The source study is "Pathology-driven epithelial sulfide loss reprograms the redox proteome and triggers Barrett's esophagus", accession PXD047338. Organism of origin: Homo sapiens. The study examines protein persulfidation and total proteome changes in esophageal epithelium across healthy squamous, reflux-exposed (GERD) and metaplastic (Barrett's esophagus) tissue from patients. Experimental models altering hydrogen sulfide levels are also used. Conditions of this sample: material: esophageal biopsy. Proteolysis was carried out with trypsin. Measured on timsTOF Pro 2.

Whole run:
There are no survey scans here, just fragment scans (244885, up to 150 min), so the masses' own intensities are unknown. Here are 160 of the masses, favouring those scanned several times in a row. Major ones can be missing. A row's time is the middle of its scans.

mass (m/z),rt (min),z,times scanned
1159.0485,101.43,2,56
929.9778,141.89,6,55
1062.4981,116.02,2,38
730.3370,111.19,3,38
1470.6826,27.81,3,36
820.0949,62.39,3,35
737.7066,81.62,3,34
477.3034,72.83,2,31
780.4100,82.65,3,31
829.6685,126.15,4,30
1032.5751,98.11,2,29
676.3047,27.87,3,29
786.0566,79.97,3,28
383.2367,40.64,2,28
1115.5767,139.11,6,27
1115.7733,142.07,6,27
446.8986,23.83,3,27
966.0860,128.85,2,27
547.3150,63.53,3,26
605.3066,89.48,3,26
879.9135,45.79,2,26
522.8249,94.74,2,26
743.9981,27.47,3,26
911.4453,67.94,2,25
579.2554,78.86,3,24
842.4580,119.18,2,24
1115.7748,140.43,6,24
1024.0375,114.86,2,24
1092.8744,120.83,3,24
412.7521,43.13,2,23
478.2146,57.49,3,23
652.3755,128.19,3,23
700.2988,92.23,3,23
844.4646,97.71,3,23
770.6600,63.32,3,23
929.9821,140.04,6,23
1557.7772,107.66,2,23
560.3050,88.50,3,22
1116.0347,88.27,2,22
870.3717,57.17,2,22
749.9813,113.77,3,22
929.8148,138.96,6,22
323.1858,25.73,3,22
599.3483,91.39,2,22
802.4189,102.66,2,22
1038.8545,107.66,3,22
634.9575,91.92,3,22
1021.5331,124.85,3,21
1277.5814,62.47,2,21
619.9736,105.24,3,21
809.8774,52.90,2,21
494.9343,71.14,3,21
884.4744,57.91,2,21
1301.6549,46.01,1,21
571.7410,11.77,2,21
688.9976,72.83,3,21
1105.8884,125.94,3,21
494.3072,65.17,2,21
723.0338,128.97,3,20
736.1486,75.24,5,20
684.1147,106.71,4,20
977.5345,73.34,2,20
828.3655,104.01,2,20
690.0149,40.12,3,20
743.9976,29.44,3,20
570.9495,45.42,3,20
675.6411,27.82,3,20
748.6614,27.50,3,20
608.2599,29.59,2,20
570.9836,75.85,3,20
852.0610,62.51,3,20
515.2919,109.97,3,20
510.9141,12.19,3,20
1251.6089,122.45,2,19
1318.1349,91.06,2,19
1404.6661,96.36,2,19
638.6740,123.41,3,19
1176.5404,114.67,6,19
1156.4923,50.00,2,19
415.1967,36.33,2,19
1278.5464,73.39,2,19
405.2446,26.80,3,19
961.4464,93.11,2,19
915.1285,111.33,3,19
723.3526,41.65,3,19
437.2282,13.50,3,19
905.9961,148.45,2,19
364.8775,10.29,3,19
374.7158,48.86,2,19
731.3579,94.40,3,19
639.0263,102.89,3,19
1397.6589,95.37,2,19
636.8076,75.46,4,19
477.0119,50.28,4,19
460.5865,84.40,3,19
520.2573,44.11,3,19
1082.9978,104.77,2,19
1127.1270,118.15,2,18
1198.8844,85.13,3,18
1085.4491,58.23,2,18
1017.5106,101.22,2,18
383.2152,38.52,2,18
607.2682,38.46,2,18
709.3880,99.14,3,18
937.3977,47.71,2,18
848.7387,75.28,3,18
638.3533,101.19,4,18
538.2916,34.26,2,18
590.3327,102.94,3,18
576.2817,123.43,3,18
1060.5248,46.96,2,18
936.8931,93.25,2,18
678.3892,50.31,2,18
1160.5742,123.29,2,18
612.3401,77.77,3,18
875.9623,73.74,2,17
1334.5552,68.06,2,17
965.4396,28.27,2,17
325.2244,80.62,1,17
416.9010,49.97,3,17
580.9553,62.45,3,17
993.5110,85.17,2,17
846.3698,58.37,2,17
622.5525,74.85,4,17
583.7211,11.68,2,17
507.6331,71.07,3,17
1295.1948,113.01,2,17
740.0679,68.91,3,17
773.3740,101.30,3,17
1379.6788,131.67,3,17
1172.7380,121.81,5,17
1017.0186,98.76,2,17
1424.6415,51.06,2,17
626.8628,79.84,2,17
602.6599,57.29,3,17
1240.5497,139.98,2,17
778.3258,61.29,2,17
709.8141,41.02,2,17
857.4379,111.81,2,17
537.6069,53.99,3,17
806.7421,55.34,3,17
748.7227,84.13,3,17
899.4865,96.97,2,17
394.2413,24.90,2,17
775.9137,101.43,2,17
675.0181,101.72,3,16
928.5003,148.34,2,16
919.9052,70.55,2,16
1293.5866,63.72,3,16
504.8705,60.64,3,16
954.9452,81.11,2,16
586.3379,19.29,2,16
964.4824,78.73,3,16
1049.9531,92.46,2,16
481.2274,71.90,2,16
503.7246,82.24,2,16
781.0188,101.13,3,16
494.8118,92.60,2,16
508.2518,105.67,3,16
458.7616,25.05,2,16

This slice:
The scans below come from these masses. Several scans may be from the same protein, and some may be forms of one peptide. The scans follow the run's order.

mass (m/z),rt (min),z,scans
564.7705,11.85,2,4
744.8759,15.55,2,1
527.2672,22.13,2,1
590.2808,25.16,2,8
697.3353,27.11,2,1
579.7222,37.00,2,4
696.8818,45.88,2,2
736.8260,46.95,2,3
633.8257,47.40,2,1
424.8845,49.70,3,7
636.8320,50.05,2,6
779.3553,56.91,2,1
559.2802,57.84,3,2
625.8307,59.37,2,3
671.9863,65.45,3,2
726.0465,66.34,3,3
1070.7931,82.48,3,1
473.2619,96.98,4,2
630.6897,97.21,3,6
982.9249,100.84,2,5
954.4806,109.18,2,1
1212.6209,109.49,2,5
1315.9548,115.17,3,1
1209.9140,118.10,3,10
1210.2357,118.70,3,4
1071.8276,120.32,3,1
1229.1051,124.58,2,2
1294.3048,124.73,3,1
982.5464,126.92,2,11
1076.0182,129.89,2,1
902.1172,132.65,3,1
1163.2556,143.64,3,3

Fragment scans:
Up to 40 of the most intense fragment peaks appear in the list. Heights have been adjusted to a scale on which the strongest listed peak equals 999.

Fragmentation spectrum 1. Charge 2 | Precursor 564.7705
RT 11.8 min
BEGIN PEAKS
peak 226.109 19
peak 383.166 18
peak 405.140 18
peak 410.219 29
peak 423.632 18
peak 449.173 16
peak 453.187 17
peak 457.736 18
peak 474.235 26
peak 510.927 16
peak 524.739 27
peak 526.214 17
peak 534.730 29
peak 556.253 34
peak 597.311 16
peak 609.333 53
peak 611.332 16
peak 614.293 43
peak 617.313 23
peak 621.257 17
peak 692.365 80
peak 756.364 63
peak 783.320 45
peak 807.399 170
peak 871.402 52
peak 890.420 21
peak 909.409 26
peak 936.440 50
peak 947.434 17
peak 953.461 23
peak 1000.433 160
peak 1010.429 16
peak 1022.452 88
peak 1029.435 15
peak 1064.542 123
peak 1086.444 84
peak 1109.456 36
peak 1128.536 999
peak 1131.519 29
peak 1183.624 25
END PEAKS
Peaks accounted for: 556.253 is p-NH3++, 609.333 is y5+, 621.257 is b5+, 692.365 is y6-CH4SO+, 756.364 is y6+, 807.399 is y7-CH4SO+, 871.402 is y7+, 890.420 is b8-CH4SO+, 936.440 is y8-CH4SO+, 1000.433 is y8+, 1128.536 is p+
Possible peptides:
1. KEDM[+15.9949]TYAVR (90%)

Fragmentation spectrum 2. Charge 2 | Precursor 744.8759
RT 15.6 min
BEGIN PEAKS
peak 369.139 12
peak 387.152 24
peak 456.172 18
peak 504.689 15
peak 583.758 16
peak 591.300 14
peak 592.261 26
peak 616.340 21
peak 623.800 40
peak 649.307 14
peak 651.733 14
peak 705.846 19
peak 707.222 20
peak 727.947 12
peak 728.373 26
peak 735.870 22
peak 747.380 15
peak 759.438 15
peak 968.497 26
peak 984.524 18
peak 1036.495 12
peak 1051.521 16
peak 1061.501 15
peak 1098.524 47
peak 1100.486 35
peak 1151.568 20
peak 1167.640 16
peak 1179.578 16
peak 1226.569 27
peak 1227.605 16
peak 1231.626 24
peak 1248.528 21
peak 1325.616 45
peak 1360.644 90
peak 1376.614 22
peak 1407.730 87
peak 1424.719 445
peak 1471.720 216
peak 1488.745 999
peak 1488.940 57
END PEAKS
Peaks accounted for: 369.139 is b3-H2O+, 387.152 is b3+, 456.172 is b4-H2O+, 735.870 is p-H2O++, 968.497 is b8+, 1179.578 is b10-CH4SO+, 1226.569 is b10-NH3+, 1231.626 is y10+, 1325.616 is b11-NH3+, 1488.745 is p+
Possible peptides:
1. QEESQRPIQM[+15.9949]VK (90%)

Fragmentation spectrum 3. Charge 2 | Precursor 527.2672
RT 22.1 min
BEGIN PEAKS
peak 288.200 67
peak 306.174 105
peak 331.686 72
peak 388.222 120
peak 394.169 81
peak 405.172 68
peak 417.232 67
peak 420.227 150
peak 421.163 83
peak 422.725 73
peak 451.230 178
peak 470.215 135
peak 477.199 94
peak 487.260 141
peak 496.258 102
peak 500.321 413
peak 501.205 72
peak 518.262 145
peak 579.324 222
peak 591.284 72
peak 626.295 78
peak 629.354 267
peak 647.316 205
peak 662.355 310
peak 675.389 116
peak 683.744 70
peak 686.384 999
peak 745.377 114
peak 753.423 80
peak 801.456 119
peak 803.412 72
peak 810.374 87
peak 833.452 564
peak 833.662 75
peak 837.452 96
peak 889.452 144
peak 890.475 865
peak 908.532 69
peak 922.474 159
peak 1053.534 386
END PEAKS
Peaks accounted for: 306.174 is y6-H2O++, 417.232 is y8++, 500.321 is y5+, 518.262 is p-H2O++, 629.354 is y6+, 686.384 is y7+, 810.374 is b8+, 833.452 is y8+, 890.475 is y9+, 1053.534 is p+
Possible peptides:
1. YGFGEAGKPK (99%)

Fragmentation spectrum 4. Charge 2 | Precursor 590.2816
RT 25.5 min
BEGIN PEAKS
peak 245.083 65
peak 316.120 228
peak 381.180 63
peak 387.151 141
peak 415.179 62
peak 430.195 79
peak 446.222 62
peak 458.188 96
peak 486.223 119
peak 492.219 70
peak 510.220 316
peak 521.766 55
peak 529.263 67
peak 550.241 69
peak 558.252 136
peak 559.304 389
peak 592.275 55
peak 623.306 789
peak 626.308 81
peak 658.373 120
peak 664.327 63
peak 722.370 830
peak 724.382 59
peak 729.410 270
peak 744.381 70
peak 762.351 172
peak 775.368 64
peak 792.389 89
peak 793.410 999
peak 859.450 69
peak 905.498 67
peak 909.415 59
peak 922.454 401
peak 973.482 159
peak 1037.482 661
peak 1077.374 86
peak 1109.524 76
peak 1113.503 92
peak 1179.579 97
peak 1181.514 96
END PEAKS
Peaks accounted for: 381.180 is y3+, 387.151 is b4+, 415.179 is int. DEAV, 430.195 is a5+, 446.222 is y4-CH4SO+, 458.188 is b5+, 510.220 is y4+, 559.304 is y5-CH4SO+, 623.306 is y5+, 658.373 is y6-CH4SO+, 722.370 is y6+, 729.410 is y7-CH4SO+, 793.410 is y7+, 922.454 is y8+, 973.482 is y9-CH4SO+, 1037.482 is y9+
Possible peptides:
1. AADEAVIEM[+15.9949]SK (99%)

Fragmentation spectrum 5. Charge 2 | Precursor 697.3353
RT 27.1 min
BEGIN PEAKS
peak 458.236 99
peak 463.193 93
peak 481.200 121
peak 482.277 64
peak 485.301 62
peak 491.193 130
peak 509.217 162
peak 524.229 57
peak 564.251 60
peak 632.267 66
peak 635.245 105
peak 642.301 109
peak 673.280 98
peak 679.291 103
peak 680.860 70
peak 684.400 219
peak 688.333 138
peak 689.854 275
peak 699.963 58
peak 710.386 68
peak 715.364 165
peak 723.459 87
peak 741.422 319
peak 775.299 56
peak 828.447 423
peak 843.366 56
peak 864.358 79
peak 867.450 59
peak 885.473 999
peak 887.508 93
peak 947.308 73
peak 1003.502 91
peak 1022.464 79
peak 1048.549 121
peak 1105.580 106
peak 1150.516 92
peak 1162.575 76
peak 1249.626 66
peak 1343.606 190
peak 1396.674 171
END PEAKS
Peaks accounted for: 485.301 is y4+, 491.193 is b6-H2O+, 635.245 is b8-H2O+, 684.400 is y7+, 688.333 is p-H2O++, 741.422 is y8+, 828.447 is y9+, 885.473 is y10+, 1022.464 is b13+, 1048.549 is y11+, 1105.580 is y12+, 1150.516 is b14+, 1162.575 is y13+, 1249.626 is y14+
Possible peptides:
1. GSSGGYGSGGAALQPK (99%)

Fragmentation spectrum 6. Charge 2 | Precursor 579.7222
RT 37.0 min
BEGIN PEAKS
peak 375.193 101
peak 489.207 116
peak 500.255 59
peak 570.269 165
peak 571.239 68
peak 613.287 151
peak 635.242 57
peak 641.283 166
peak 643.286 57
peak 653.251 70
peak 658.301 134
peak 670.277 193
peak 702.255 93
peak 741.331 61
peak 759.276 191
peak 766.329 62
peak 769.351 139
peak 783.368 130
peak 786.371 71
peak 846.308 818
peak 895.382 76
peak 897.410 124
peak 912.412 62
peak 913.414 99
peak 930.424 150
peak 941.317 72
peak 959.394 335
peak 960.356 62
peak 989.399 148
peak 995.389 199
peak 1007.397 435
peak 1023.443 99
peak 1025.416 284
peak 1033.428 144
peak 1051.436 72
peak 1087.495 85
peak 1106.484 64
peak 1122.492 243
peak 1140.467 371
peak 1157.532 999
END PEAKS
Peaks accounted for: none
Possible peptides: no confident match

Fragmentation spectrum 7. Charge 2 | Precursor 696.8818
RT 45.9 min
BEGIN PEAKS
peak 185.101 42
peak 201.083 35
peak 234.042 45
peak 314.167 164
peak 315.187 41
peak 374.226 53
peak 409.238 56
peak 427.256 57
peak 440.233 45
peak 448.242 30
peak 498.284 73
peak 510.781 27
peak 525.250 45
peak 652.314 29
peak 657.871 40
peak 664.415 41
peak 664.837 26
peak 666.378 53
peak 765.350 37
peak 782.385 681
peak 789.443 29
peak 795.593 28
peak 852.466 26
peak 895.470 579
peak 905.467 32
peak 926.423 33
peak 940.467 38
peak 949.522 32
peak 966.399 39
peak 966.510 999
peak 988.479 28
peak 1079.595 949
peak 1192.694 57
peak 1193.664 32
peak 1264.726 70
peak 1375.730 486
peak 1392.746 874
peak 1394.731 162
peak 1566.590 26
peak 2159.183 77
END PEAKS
Peaks accounted for: 314.167 is b3+, 409.238 is b4-H2O+, 427.256 is b4+, 448.242 is y7++, 498.284 is b5+, 895.470 is y7+, 966.510 is y8+, 1079.595 is y9+, 1392.746 is p+
Possible peptides:
1. ALELAHRELQGR (80%)

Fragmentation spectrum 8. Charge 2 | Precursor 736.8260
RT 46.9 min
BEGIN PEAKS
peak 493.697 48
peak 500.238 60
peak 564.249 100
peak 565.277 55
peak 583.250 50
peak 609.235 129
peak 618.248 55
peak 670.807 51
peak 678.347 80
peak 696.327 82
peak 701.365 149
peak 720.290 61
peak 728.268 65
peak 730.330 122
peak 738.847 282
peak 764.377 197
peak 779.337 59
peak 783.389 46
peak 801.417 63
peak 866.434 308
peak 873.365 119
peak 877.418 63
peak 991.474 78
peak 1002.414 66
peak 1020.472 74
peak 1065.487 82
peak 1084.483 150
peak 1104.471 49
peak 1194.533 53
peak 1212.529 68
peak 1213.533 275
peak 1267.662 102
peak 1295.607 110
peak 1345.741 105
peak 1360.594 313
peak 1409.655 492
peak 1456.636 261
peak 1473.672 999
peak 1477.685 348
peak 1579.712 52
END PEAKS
Peaks accounted for: 565.277 is y4+
Possible peptides:
1. DFALDSEESRM[+15.9949]R at M+1 (60%)

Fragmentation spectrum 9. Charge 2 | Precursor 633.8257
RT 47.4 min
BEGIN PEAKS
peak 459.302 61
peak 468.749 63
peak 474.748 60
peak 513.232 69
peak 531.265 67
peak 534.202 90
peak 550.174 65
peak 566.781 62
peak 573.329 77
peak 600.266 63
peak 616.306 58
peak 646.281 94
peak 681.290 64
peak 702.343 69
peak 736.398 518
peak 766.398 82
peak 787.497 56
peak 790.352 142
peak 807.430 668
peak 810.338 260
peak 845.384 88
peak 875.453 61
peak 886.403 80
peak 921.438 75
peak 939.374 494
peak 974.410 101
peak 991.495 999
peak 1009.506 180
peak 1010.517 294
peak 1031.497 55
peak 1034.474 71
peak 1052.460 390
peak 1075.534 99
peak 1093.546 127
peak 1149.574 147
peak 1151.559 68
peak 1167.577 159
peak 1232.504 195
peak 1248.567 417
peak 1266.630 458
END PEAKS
Peaks accounted for: 531.265 is b5+, 573.329 is y5+, 736.398 is y6+, 790.352 is b7-H2O+, 807.430 is y7+, 921.438 is b8+, 1009.506 is y8+, 1031.497 is b9-H2O+, 1093.546 is y9-NH3+, 1149.574 is y10-H2O+, 1167.577 is y10+
Possible peptides:
1. VGTW[+15.9949]AYNLQAK (90%)

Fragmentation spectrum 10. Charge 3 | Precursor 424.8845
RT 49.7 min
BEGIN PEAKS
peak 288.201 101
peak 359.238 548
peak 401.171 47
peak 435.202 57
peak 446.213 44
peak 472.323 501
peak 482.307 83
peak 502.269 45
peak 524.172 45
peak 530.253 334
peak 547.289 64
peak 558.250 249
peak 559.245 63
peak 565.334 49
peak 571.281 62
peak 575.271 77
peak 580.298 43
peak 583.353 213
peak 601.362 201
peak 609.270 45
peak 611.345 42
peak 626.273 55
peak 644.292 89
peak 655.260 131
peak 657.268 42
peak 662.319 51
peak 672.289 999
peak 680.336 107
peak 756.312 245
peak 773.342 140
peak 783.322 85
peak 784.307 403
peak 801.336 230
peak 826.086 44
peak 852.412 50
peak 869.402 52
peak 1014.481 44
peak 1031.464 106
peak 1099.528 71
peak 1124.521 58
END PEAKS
Peaks accounted for: 288.201 is y2+, 359.238 is y3+, 472.323 is y4+, 583.353 is y5-H2O+, 601.362 is y5+, 655.260 is b6-NH3+, 672.289 is b6+, 773.342 is a7+, 783.322 is b7-H2O+, 784.307 is b7-NH3+, 801.336 is b7+
Possible peptides:
1. MDPNTIEIALR (25%)
2. MDPNTIIEALR (20%)

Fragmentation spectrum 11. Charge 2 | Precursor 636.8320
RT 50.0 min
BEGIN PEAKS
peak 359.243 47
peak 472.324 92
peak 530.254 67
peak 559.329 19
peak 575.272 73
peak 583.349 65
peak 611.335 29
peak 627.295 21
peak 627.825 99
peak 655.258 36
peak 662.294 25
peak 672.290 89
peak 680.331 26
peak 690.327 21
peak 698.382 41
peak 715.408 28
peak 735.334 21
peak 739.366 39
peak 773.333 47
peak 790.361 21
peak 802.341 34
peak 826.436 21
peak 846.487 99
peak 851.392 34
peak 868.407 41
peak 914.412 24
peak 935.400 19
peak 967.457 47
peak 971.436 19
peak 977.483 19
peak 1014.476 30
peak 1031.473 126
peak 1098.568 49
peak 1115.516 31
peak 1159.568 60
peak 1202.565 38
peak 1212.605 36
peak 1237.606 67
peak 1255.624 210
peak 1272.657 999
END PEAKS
Peaks accounted for: 359.243 is y3+, 583.349 is y5-H2O+, 627.825 is p-H2O++, 672.290 is b6+, 914.412 is b8+, 967.457 is b9-H2O+, 1098.568 is b10+, 1272.657 is p+
Possible peptides:
1. MDPNTIIEALR (85%)

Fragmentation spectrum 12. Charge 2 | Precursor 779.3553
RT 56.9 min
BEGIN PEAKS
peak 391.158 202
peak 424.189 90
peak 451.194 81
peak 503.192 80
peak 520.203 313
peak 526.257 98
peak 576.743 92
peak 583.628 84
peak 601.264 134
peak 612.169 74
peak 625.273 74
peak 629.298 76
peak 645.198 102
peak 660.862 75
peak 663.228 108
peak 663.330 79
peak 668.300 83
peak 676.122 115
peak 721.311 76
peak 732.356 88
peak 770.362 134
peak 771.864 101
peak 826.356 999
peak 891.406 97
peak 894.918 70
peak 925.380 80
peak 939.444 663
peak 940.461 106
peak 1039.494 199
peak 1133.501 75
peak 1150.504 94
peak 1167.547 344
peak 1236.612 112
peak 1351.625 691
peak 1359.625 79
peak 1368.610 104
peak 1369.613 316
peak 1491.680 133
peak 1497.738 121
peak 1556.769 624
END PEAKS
Peaks accounted for: 391.158 is b3+, 520.203 is b4+, 601.264 is b5-H2O+, 625.273 is y5+, 721.311 is y6-H2O+, 732.356 is b6+, 770.362 is p-H2O++, 826.356 is y7+, 939.444 is y8+, 1150.504 is y10-NH3+, 1167.547 is y10+, 1351.625 is y11-H2O+, 1369.613 is y11+
Possible peptides:
1. STW[+15.9949]EVISNSEDFK (90%)

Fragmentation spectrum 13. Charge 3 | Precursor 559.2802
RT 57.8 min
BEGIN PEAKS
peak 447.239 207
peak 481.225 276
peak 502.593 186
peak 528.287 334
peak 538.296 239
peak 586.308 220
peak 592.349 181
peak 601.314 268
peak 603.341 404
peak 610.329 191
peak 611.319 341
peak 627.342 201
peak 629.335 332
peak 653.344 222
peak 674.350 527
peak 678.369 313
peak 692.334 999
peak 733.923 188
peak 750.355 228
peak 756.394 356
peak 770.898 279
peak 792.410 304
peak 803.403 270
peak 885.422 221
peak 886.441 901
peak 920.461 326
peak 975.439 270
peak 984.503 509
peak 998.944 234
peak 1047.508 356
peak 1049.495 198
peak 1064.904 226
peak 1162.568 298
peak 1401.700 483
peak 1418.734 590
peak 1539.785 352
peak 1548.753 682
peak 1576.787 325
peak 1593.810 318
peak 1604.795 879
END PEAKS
Peaks accounted for: 528.287 is y4-NH3+, 610.329 is b7-NH3+, 627.342 is b7+, 674.350 is y11++, 692.334 is y5+, 756.394 is b8+, 885.422 is b9+, 920.461 is y7+, 984.503 is b10+, 1049.495 is y8+, 1162.568 is y9+, 1401.700 is y12-NH3+, 1418.734 is y12+, 1604.795 is y14+
Possible peptides:
1. AGEAGKLEEVM[+15.9949]QELR (99%)

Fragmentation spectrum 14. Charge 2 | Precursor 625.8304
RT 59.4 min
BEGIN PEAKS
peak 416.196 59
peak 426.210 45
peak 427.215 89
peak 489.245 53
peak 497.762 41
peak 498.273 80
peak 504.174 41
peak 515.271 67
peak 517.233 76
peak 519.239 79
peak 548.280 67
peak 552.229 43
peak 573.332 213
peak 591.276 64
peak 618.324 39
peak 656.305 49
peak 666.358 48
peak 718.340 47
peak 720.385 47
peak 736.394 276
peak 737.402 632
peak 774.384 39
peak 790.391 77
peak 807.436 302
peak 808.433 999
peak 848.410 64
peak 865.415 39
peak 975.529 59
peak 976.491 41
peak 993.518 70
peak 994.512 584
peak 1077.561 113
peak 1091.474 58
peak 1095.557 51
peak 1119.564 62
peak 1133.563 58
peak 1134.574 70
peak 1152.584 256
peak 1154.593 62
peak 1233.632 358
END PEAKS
Relative to scan 9, this peptide measures about 15.99 Da lighter. The peaks in common include scan 9's y5+, y6+ and y7+. Moved by the same mass: that scan's b5+ to 515.271, y8+ to 993.518.
Peaks accounted for: 416.196 is int. GTWA, 426.210 is b4-H2O+, 515.271 is b5+, 573.332 is y5+, 736.394 is y6+, 807.436 is y7+, 976.491 is y8-NH3+, 993.518 is y8+, 1133.563 is y10-H2O+, 1134.574 is y10-NH3+
Possible peptides:
1. VGTWAYNLQAK (90%)

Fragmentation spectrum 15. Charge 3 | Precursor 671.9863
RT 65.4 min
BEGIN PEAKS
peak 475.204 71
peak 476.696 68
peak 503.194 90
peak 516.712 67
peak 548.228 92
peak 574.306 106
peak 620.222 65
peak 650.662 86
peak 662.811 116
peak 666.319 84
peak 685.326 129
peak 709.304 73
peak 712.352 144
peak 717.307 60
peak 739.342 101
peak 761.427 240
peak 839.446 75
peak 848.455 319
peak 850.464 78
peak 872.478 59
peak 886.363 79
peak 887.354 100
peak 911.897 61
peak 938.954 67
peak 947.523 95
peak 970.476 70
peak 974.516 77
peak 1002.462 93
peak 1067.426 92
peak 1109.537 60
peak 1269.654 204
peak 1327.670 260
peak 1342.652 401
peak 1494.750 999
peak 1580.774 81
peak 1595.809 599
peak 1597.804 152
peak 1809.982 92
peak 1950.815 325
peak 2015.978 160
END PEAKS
Peaks accounted for: 548.228 is int. PEGTY, 761.427 is y6+, 848.455 is y7+, 886.363 is b9-H2O+, 947.523 is y8+, 1067.426 is b10+, 1494.750 is y13+, 1595.809 is y14+
Possible peptides:
1. M[+15.9949]GDVTPEGTYVSPFKDVR (90%)

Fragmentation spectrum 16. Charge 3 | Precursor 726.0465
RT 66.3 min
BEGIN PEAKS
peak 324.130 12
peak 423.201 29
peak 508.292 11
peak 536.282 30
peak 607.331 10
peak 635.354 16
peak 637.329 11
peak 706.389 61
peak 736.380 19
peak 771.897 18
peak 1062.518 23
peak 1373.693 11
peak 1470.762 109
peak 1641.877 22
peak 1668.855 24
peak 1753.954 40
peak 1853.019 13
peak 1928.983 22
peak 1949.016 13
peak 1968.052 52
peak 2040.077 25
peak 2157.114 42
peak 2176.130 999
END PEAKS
Peaks accounted for: 324.130 is b3+, 423.201 is b4+, 508.292 is a5+, 536.282 is b5+, 635.354 is b6+, 637.329 is y5+, 706.389 is b7+, 1062.518 is y9+, 1373.693 is y12+, 1470.762 is y13+, 1668.855 is b16+, 1753.954 is y16+, 1853.019 is y17+, 1928.983 is b18+, 1968.052 is y18+, 2176.130 is p+
Possible peptides:
1. HADVIVAPPTLPGRDEPYTK (99%)

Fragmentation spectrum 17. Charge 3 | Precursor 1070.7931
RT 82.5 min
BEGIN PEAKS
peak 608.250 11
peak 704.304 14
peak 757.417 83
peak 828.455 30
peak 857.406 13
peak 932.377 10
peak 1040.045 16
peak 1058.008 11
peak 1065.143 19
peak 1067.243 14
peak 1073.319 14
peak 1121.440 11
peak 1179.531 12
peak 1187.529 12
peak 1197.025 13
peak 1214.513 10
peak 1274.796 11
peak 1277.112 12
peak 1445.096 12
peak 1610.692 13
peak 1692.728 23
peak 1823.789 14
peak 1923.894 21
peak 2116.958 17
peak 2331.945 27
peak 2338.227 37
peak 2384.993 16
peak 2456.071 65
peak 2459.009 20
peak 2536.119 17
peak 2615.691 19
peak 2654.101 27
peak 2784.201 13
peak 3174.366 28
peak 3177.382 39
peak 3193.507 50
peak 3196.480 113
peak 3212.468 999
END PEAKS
Peaks accounted for: none
Possible peptides: unidentified

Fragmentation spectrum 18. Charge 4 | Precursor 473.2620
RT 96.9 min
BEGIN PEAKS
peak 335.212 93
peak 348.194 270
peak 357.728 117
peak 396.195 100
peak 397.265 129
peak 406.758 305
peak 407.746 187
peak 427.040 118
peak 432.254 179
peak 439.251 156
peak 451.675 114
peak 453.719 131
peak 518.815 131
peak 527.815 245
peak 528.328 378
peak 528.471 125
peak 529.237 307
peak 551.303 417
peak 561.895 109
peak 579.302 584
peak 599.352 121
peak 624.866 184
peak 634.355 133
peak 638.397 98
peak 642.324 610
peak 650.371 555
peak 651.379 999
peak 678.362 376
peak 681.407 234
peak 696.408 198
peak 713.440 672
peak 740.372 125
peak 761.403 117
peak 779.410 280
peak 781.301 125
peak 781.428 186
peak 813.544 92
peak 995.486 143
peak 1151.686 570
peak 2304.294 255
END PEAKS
Peaks accounted for: 406.758 is y7++, 439.251 is int. PEIV, 518.815 is y9-H2O++, 527.815 is y9++, 528.328 is y4-NH3+, 529.237 is b4+, 599.352 is y5-NH3+, 624.866 is y11++, 642.324 is b5+, 681.407 is y12++, 696.408 is y6-NH3+, 713.440 is y6+, 1151.686 is y10+
Possible peptides:
1. DYLHLPPEIVPATLRR (90%)

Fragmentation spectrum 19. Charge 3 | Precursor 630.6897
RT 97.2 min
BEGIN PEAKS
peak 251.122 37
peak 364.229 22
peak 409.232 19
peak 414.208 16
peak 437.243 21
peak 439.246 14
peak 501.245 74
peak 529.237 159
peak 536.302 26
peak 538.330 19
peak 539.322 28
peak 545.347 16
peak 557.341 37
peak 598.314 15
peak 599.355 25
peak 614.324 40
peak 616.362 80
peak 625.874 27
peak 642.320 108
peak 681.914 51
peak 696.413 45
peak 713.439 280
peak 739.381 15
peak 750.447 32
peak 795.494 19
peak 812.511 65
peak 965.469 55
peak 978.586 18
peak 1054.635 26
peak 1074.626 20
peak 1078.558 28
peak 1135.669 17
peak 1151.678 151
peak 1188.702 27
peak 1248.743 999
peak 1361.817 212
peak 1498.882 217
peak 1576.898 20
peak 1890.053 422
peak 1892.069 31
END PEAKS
The same neutral mass as scan 18, at another charge and at about the same time. Recurring here: that scan's b4+, b5+, y6+ and y10+.
Peaks accounted for: 501.245 is a4+, 529.237 is b4+, 536.302 is int. PPEIV, 545.347 is y4+, 599.355 is y5-NH3+, 614.324 is a5+, 616.362 is y11-NH3++, 642.320 is b5+, 696.413 is y6-NH3+, 713.439 is y6+, 739.381 is b6+, 795.494 is y7-NH3+, 812.511 is y7+, 965.469 is b8+, 1054.635 is y9+, 1078.558 is b9+, 1151.678 is y10+, 1248.743 is y11+, 1361.817 is y12+, 1498.882 is y13+, 1890.053 is p+
Possible peptides:
1. DYLHLPPEIVPATLRR (99%)

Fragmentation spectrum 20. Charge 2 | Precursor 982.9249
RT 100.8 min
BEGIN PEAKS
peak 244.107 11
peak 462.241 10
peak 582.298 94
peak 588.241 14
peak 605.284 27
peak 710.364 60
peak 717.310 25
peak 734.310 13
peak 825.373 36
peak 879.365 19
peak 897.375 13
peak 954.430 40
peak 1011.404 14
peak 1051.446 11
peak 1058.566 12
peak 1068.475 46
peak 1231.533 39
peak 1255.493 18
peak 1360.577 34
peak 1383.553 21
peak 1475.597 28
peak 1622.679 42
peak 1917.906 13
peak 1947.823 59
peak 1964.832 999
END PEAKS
Peaks accounted for: 244.107 is b2+, 582.298 is y4+, 710.364 is y5+, 734.310 is b6+, 825.373 is y6+, 879.365 is b7-H2O+, 897.375 is b7+, 954.430 is y7+, 1011.404 is b8+, 1051.446 is y8-NH3+, 1068.475 is y8+, 1231.533 is y9+, 1255.493 is b10+, 1360.577 is y10+, 1383.553 is b11+, 1475.597 is y11+, 1622.679 is y12+, 1964.832 is p+
Possible peptides:
1. WGVFDEYNEDQPFYR (99%)

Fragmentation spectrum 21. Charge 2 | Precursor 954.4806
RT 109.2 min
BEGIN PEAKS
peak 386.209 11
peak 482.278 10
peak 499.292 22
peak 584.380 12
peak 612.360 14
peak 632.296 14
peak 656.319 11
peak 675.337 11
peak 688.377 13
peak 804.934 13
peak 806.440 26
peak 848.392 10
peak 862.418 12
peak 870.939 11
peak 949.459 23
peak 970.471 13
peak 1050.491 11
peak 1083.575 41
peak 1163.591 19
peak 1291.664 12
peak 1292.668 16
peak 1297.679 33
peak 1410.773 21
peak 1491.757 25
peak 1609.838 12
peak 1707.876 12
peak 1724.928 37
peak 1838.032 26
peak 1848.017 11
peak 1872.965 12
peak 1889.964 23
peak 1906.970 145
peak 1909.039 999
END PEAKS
Peaks accounted for: 862.418 is y8+, 949.459 is y9+, 1050.491 is y10+, 1163.591 is y11+, 1291.664 is y13+, 1292.668 is y13+ iso1, 1491.757 is y15-H2O+
Possible peptides:
1. GLIDAFGALTSGNTDLSQK (90%)

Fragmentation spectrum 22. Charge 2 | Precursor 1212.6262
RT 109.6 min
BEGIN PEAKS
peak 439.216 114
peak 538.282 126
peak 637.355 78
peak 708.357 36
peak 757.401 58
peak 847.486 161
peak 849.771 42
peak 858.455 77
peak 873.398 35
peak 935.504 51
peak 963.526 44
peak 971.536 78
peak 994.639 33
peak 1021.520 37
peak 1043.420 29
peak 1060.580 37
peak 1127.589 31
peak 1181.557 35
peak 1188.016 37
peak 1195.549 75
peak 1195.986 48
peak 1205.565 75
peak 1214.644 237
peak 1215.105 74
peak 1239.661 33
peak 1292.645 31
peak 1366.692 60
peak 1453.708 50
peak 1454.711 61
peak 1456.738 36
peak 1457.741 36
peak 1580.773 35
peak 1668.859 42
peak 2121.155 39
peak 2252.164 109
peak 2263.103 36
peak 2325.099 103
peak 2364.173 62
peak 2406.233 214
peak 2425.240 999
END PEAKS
Peaks accounted for: 439.216 is y3+, 538.282 is y4+, 637.355 is y5+, 757.401 is b8+, 847.486 is y7+, 858.455 is b9+, 971.536 is b10+, 1021.520 is y19++, 1292.645 is b13+, 1366.692 is y12+, 1453.708 is y13+, 1454.711 is y13+ iso1, 2252.164 is y21+
Possible peptides:
1. ATPLSSTVTLSM[+15.9949]SADVPLVVEYK (99%)

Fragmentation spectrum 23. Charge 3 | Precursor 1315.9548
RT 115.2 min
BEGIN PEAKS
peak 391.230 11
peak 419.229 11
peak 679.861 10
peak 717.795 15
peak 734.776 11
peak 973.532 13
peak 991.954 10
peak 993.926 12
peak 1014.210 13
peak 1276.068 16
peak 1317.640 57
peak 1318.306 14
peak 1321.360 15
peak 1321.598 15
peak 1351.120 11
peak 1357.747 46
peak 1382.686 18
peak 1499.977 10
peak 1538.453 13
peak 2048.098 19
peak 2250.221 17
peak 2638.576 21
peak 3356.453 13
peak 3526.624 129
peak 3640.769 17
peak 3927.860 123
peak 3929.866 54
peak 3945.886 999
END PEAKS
Peaks accounted for: 419.229 is b4+, 973.532 is b9+, 1317.640 is b24++, 3640.769 is y32+, 3945.886 is p+
Possible peptides:
1. AAYIP[+15.9949]GWVVNGEIEANPPRPEIDEDTQTTLEDFSR (20%)
2. AAYIPGW[+15.9949]VVNGEIEANPPRPEIDEDTQTTLEDFSR (10%)

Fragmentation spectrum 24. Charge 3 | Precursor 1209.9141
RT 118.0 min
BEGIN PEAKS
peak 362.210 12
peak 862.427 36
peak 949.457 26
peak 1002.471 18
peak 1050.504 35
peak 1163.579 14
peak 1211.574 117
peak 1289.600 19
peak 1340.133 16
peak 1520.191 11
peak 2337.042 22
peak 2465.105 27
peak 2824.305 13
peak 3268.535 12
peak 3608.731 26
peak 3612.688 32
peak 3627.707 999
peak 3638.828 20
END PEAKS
Compared with scan 21, this peptide measures about 1719.77 Da heavier. The peaks in common include scan 21's y8+, y9+, y10+ and y11+.
Peaks accounted for: 362.210 is y3+, 862.427 is y8+, 949.457 is y9+, 1002.471 is b19++, 1050.504 is y10+, 1163.579 is y11+, 1289.600 is b25++, 1340.133 is b26++, 2337.042 is b22+, 2465.105 is b24+, 3627.707 is p+
Possible peptides:
1. ITGGSHFYVSDEAQNNGLIDAFGALTSGNTDLSQK (60%)

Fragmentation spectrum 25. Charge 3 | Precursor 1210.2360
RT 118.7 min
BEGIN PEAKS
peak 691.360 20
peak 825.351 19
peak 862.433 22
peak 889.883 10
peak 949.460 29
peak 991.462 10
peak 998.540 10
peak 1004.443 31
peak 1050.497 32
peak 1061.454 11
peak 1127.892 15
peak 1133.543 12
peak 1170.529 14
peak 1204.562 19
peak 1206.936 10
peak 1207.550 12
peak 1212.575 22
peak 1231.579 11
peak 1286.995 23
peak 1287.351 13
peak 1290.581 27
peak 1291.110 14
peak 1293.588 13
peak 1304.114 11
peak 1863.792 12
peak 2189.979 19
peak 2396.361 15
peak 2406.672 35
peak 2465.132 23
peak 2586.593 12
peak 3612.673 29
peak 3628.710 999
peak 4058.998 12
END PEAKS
Peaks accounted for: 691.360 is y6+, 862.433 is y8+, 889.883 is b17++, 949.460 is y9+, 1050.497 is y10+, 1204.562 is p-NH3+++, 1290.581 is y25++, 1293.588 is b12+, 2465.132 is y24+, 3628.710 is p+
Possible peptides:
1. ITGGSHFYVSDEAQNN[+0.9840]GLIDAFGALTSGNTDLSQK (40%)
2. ITGGSHFYVSDEAQN[+0.9840]NGLIDAFGALTSGNTDLSQK (10%)
3. ITGGSHFYVSDEAQNNGLIDAFGALTSGNTDLSQK at M+1 (5%)

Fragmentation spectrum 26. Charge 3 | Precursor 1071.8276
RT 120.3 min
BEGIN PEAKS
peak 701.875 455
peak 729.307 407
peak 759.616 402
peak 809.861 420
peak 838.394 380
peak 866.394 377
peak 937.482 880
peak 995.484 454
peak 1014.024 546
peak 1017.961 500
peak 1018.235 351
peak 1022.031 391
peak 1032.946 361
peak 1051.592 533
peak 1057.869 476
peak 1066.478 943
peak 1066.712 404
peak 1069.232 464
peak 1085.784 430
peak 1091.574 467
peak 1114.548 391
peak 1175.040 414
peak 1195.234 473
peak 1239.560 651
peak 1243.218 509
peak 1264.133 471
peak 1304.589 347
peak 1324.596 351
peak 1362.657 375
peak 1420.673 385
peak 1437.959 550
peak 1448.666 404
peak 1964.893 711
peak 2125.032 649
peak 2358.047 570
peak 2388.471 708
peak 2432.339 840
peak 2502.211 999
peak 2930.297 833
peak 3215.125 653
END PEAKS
Peaks accounted for: 838.394 is y16++, 866.394 is y7+, 1017.961 is b19++, 1066.478 is y9+, 1239.560 is y23-NH3++, 1304.589 is y12-NH3+
Possible peptides:
1. KSDLFQDDLYPDTAGPEAALEAEEW[+3.9949]VSGR (35%)

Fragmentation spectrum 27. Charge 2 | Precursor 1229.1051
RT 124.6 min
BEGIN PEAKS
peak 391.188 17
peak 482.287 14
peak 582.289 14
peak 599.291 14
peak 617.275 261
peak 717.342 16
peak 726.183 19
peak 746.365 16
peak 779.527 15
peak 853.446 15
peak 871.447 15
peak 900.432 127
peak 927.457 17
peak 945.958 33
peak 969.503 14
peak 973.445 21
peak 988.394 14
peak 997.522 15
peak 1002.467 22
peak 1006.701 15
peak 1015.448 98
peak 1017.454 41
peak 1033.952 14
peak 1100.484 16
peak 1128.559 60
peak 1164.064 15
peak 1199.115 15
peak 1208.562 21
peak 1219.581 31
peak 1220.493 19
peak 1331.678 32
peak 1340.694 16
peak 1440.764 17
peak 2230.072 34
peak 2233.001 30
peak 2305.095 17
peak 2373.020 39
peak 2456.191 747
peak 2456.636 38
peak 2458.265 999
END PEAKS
Peaks accounted for: 391.188 is y3+, 617.275 is y5+, 900.432 is y8+, 1015.448 is y9+, 1100.484 is b10-NH3+, 1128.559 is y10+, 1164.064 is y21-NH3++, 1340.694 is y12+, 2230.072 is y20+
Possible peptides:
1. LNNN[+0.9840]GFEDIVIVIDPSVPEDEK (45%)
2. LNN[+0.9840]NGFEDIVIVIDPSVPEDEK (10%)
3. LNNNGFEDIVIVIDPSVPEDEK at M+1 (5%)

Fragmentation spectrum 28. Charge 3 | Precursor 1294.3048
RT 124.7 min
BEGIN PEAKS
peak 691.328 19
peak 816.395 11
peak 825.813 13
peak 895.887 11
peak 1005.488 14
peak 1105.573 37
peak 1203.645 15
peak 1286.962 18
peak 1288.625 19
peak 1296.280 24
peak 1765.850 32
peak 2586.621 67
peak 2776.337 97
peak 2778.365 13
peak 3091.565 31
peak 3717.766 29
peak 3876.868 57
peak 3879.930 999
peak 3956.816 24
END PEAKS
Peaks accounted for: 691.328 is b8+, 1005.488 is b11+, 1765.850 is y16+, 2776.337 is y25+, 3879.930 is p+
Possible peptides:
1. TASGGAFVVSQVPSLPLPDQYPPSQITDLDATVHEDK at M+1 (55%)

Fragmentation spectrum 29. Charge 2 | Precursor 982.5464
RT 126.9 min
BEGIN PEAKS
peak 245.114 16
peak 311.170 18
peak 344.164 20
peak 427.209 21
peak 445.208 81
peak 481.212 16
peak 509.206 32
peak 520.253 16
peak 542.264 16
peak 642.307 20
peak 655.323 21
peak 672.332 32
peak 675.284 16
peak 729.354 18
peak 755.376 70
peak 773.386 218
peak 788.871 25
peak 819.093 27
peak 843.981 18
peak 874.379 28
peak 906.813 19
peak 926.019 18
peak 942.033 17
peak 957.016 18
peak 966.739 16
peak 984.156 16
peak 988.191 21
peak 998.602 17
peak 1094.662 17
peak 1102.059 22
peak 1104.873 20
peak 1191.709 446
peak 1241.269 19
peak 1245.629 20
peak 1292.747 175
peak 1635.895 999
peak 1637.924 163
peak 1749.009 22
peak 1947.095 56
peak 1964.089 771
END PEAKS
Peaks accounted for: 311.170 is b3-H2O+, 344.164 is int. PM[+15.9949]V, 445.208 is int. PM[+15.9949]VT, 542.264 is int. PM[+15.9949]VTP, 655.323 is b6-NH3+, 672.332 is b6+, 755.376 is b7-H2O+, 773.386 is b7+, 1094.662 is y10+, 1191.709 is y11+, 1292.747 is y12+, 1635.895 is y15+, 1749.009 is y16+, 1964.089 is p+
Possible peptides:
1. NTIPM[+15.9949]VTPPPPPVFSLLK (90%)

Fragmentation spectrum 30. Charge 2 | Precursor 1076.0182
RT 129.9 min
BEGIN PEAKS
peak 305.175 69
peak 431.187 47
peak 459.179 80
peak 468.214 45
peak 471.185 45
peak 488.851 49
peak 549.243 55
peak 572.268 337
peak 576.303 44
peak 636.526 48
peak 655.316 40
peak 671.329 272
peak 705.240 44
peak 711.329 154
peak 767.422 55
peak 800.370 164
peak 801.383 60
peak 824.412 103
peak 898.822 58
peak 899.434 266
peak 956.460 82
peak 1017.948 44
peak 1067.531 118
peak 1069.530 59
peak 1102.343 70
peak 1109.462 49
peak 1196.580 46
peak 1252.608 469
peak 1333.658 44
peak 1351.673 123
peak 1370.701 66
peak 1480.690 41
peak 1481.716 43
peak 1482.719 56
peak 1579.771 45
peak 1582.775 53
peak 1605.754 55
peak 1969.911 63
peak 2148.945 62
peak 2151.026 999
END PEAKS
Peaks accounted for: 305.175 is y3+, 431.187 is a4+, 459.179 is b4+, 572.268 is b5+, 671.329 is b6+, 711.329 is y6+, 800.370 is b7+, 824.412 is y7+, 899.434 is b8+, 956.460 is b9+, 1067.531 is p-NH3++, 1252.608 is y11+, 1333.658 is y12-H2O+, 1351.673 is y12+, 1480.690 is y13+, 1579.771 is y14+, 2151.026 is p+
Possible peptides:
1. NSEQIVEVGEELINEYASK (90%)

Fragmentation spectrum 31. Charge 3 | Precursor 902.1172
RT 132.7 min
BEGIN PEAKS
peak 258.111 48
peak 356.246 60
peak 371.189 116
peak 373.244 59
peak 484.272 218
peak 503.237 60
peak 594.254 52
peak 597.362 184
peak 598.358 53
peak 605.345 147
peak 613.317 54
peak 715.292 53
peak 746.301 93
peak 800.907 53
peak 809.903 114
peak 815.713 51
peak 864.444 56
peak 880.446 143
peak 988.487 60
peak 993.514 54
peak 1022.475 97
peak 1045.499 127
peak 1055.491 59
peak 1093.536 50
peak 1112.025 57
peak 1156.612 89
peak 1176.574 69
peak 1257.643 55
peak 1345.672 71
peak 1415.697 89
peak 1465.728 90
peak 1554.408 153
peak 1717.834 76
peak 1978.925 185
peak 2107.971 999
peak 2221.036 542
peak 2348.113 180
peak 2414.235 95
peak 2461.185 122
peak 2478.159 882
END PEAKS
Peaks accounted for: 371.189 is int. IEQ, 484.272 is b4+, 597.362 is b5+, 880.446 is y7+, 993.514 is y8+, 1045.499 is y18-H2O++, 1156.612 is y9+, 1257.643 is y10+, 1415.697 is y12+, 1978.925 is y17+, 2107.971 is y18+, 2221.036 is y19+, 2478.159 is y21+
Possible peptides:
1. IIEQIEDM[+15.9949]VTTASTYLFEATEKR (90%)

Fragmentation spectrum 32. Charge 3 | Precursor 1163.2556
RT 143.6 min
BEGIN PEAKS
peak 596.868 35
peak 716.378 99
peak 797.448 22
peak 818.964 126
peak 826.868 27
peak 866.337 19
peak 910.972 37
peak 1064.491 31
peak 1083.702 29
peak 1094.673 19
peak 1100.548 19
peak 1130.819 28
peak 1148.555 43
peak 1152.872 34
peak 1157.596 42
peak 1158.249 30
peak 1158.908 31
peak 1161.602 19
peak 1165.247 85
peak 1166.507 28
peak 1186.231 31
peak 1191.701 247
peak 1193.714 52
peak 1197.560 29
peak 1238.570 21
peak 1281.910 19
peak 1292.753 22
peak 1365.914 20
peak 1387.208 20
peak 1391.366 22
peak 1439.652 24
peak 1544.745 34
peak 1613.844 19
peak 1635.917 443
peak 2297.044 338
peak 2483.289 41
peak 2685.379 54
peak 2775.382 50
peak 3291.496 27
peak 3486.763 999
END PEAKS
Peaks accounted for: 1094.673 is y10+, 1157.596 is p-NH3+++, 1191.701 is y11+, 1197.560 is b21++, 1292.753 is y12+, 1635.917 is y15+, 2297.044 is b20+, 2685.379 is y24+
Possible peptides:
1. STWEVISNSEDFKN[+0.9840]TIPM[+15.9949]VTPPPPPVFSLLK (25%)
2. STWEVISN[+0.9840]SEDFKNTIPM[+15.9949]VTPPPPPVFSLLK (25%)

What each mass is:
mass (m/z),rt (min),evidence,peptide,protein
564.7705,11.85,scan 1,KEDM[+15.9949]TYAVR,SRSF1
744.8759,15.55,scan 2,QEESQRPIQM[+15.9949]VK,EHD3
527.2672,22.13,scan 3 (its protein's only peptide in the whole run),YGFGEAGKPK,FKBP5 (rests on one peptide)
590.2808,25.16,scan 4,AADEAVIEM[+15.9949]SK,CLCA4
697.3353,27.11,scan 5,GSSGGYGSGGAALQPK,WIPF2
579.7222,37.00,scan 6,not assigned,-
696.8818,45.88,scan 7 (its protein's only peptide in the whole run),ALELAHRELQGR (uncertain),"CCDC88B, if the peptide is right (rests on one peptide)"
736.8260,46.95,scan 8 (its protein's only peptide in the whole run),DFALDSEESRM[+15.9949]R at M+1 (uncertain),"CNOT1, if the peptide is right (rests on one peptide)"
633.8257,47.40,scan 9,VGTW[+15.9949]AYNLQAK,CLCA4
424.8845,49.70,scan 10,MDPNTIEIALR (only a guess),-
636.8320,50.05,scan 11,MDPNTIIEALR,IPO7
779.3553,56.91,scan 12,STW[+15.9949]EVISNSEDFK,CLCA4
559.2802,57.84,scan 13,AGEAGKLEEVM[+15.9949]QELR,CORO1B
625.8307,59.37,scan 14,VGTWAYNLQAK,CLCA4
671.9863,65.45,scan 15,M[+15.9949]GDVTPEGTYVSPFKDVR,ACOX3
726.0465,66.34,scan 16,HADVIVAPPTLPGRDEPYTK,CLCA4
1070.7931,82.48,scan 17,not assigned,-
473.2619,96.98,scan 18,DYLHLPPEIVPATLRR,RPS10
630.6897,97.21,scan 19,DYLHLPPEIVPATLRR,RPS10
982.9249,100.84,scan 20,WGVFDEYNEDQPFYR,CLCA4
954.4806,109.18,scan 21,GLIDAFGALTSGNTDLSQK,CLCA4
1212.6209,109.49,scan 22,ATPLSSTVTLSM[+15.9949]SADVPLVVEYK,PCNA
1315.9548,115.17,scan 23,AAYIP[+15.9949]GWVVNGEIEANPPRPEIDEDTQTTLEDFSR (only a guess),"CLCA4, if the peptide is right"
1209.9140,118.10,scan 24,ITGGSHFYVSDEAQNNGLIDAFGALTSGNTDLSQK (uncertain),"CLCA4, if the peptide is right"
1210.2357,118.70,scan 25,ITGGSHFYVSDEAQNN[+0.9840]GLIDAFGALTSGNTDLSQK (only a guess),"CLCA4, if the peptide is right"
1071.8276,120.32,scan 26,KSDLFQDDLYPDTAGPEAALEAEEW[+3.9949]VSGR (only a guess),"CORO1B, if the peptide is right"
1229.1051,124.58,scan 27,LNNN[+0.9840]GFEDIVIVIDPSVPEDEK (only a guess),"CLCA4, if the peptide is right"
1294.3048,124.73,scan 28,TASGGAFVVSQVPSLPLPDQYPPSQITDLDATVHEDK at M+1 (uncertain),"CLCA4, if the peptide is right"
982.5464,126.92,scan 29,NTIPM[+15.9949]VTPPPPPVFSLLK,CLCA4
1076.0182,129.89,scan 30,NSEQIVEVGEELINEYASK,EMC2
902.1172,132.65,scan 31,IIEQIEDM[+15.9949]VTTASTYLFEATEKR,CLCA4
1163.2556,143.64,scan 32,STWEVISNSEDFKN[+0.9840]TIPM[+15.9949]VTPPPPPVFSLLK (only a guess),"CLCA4, if the peptide is right"

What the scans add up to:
- Scans 4, 9, 12, 14, 16, 20, 21, 29 and 31: 8 peptides of Calcium-activated chloride channel regulator 4 (CLCA4, Q14CN2). These scans cover residues 48-70, 100-119, 162-176, 271-301, 441-451, 468-486 and 562-572 of its 919 residues. Scans 23, 24, 25, 27, 28 and 32 may belong here too.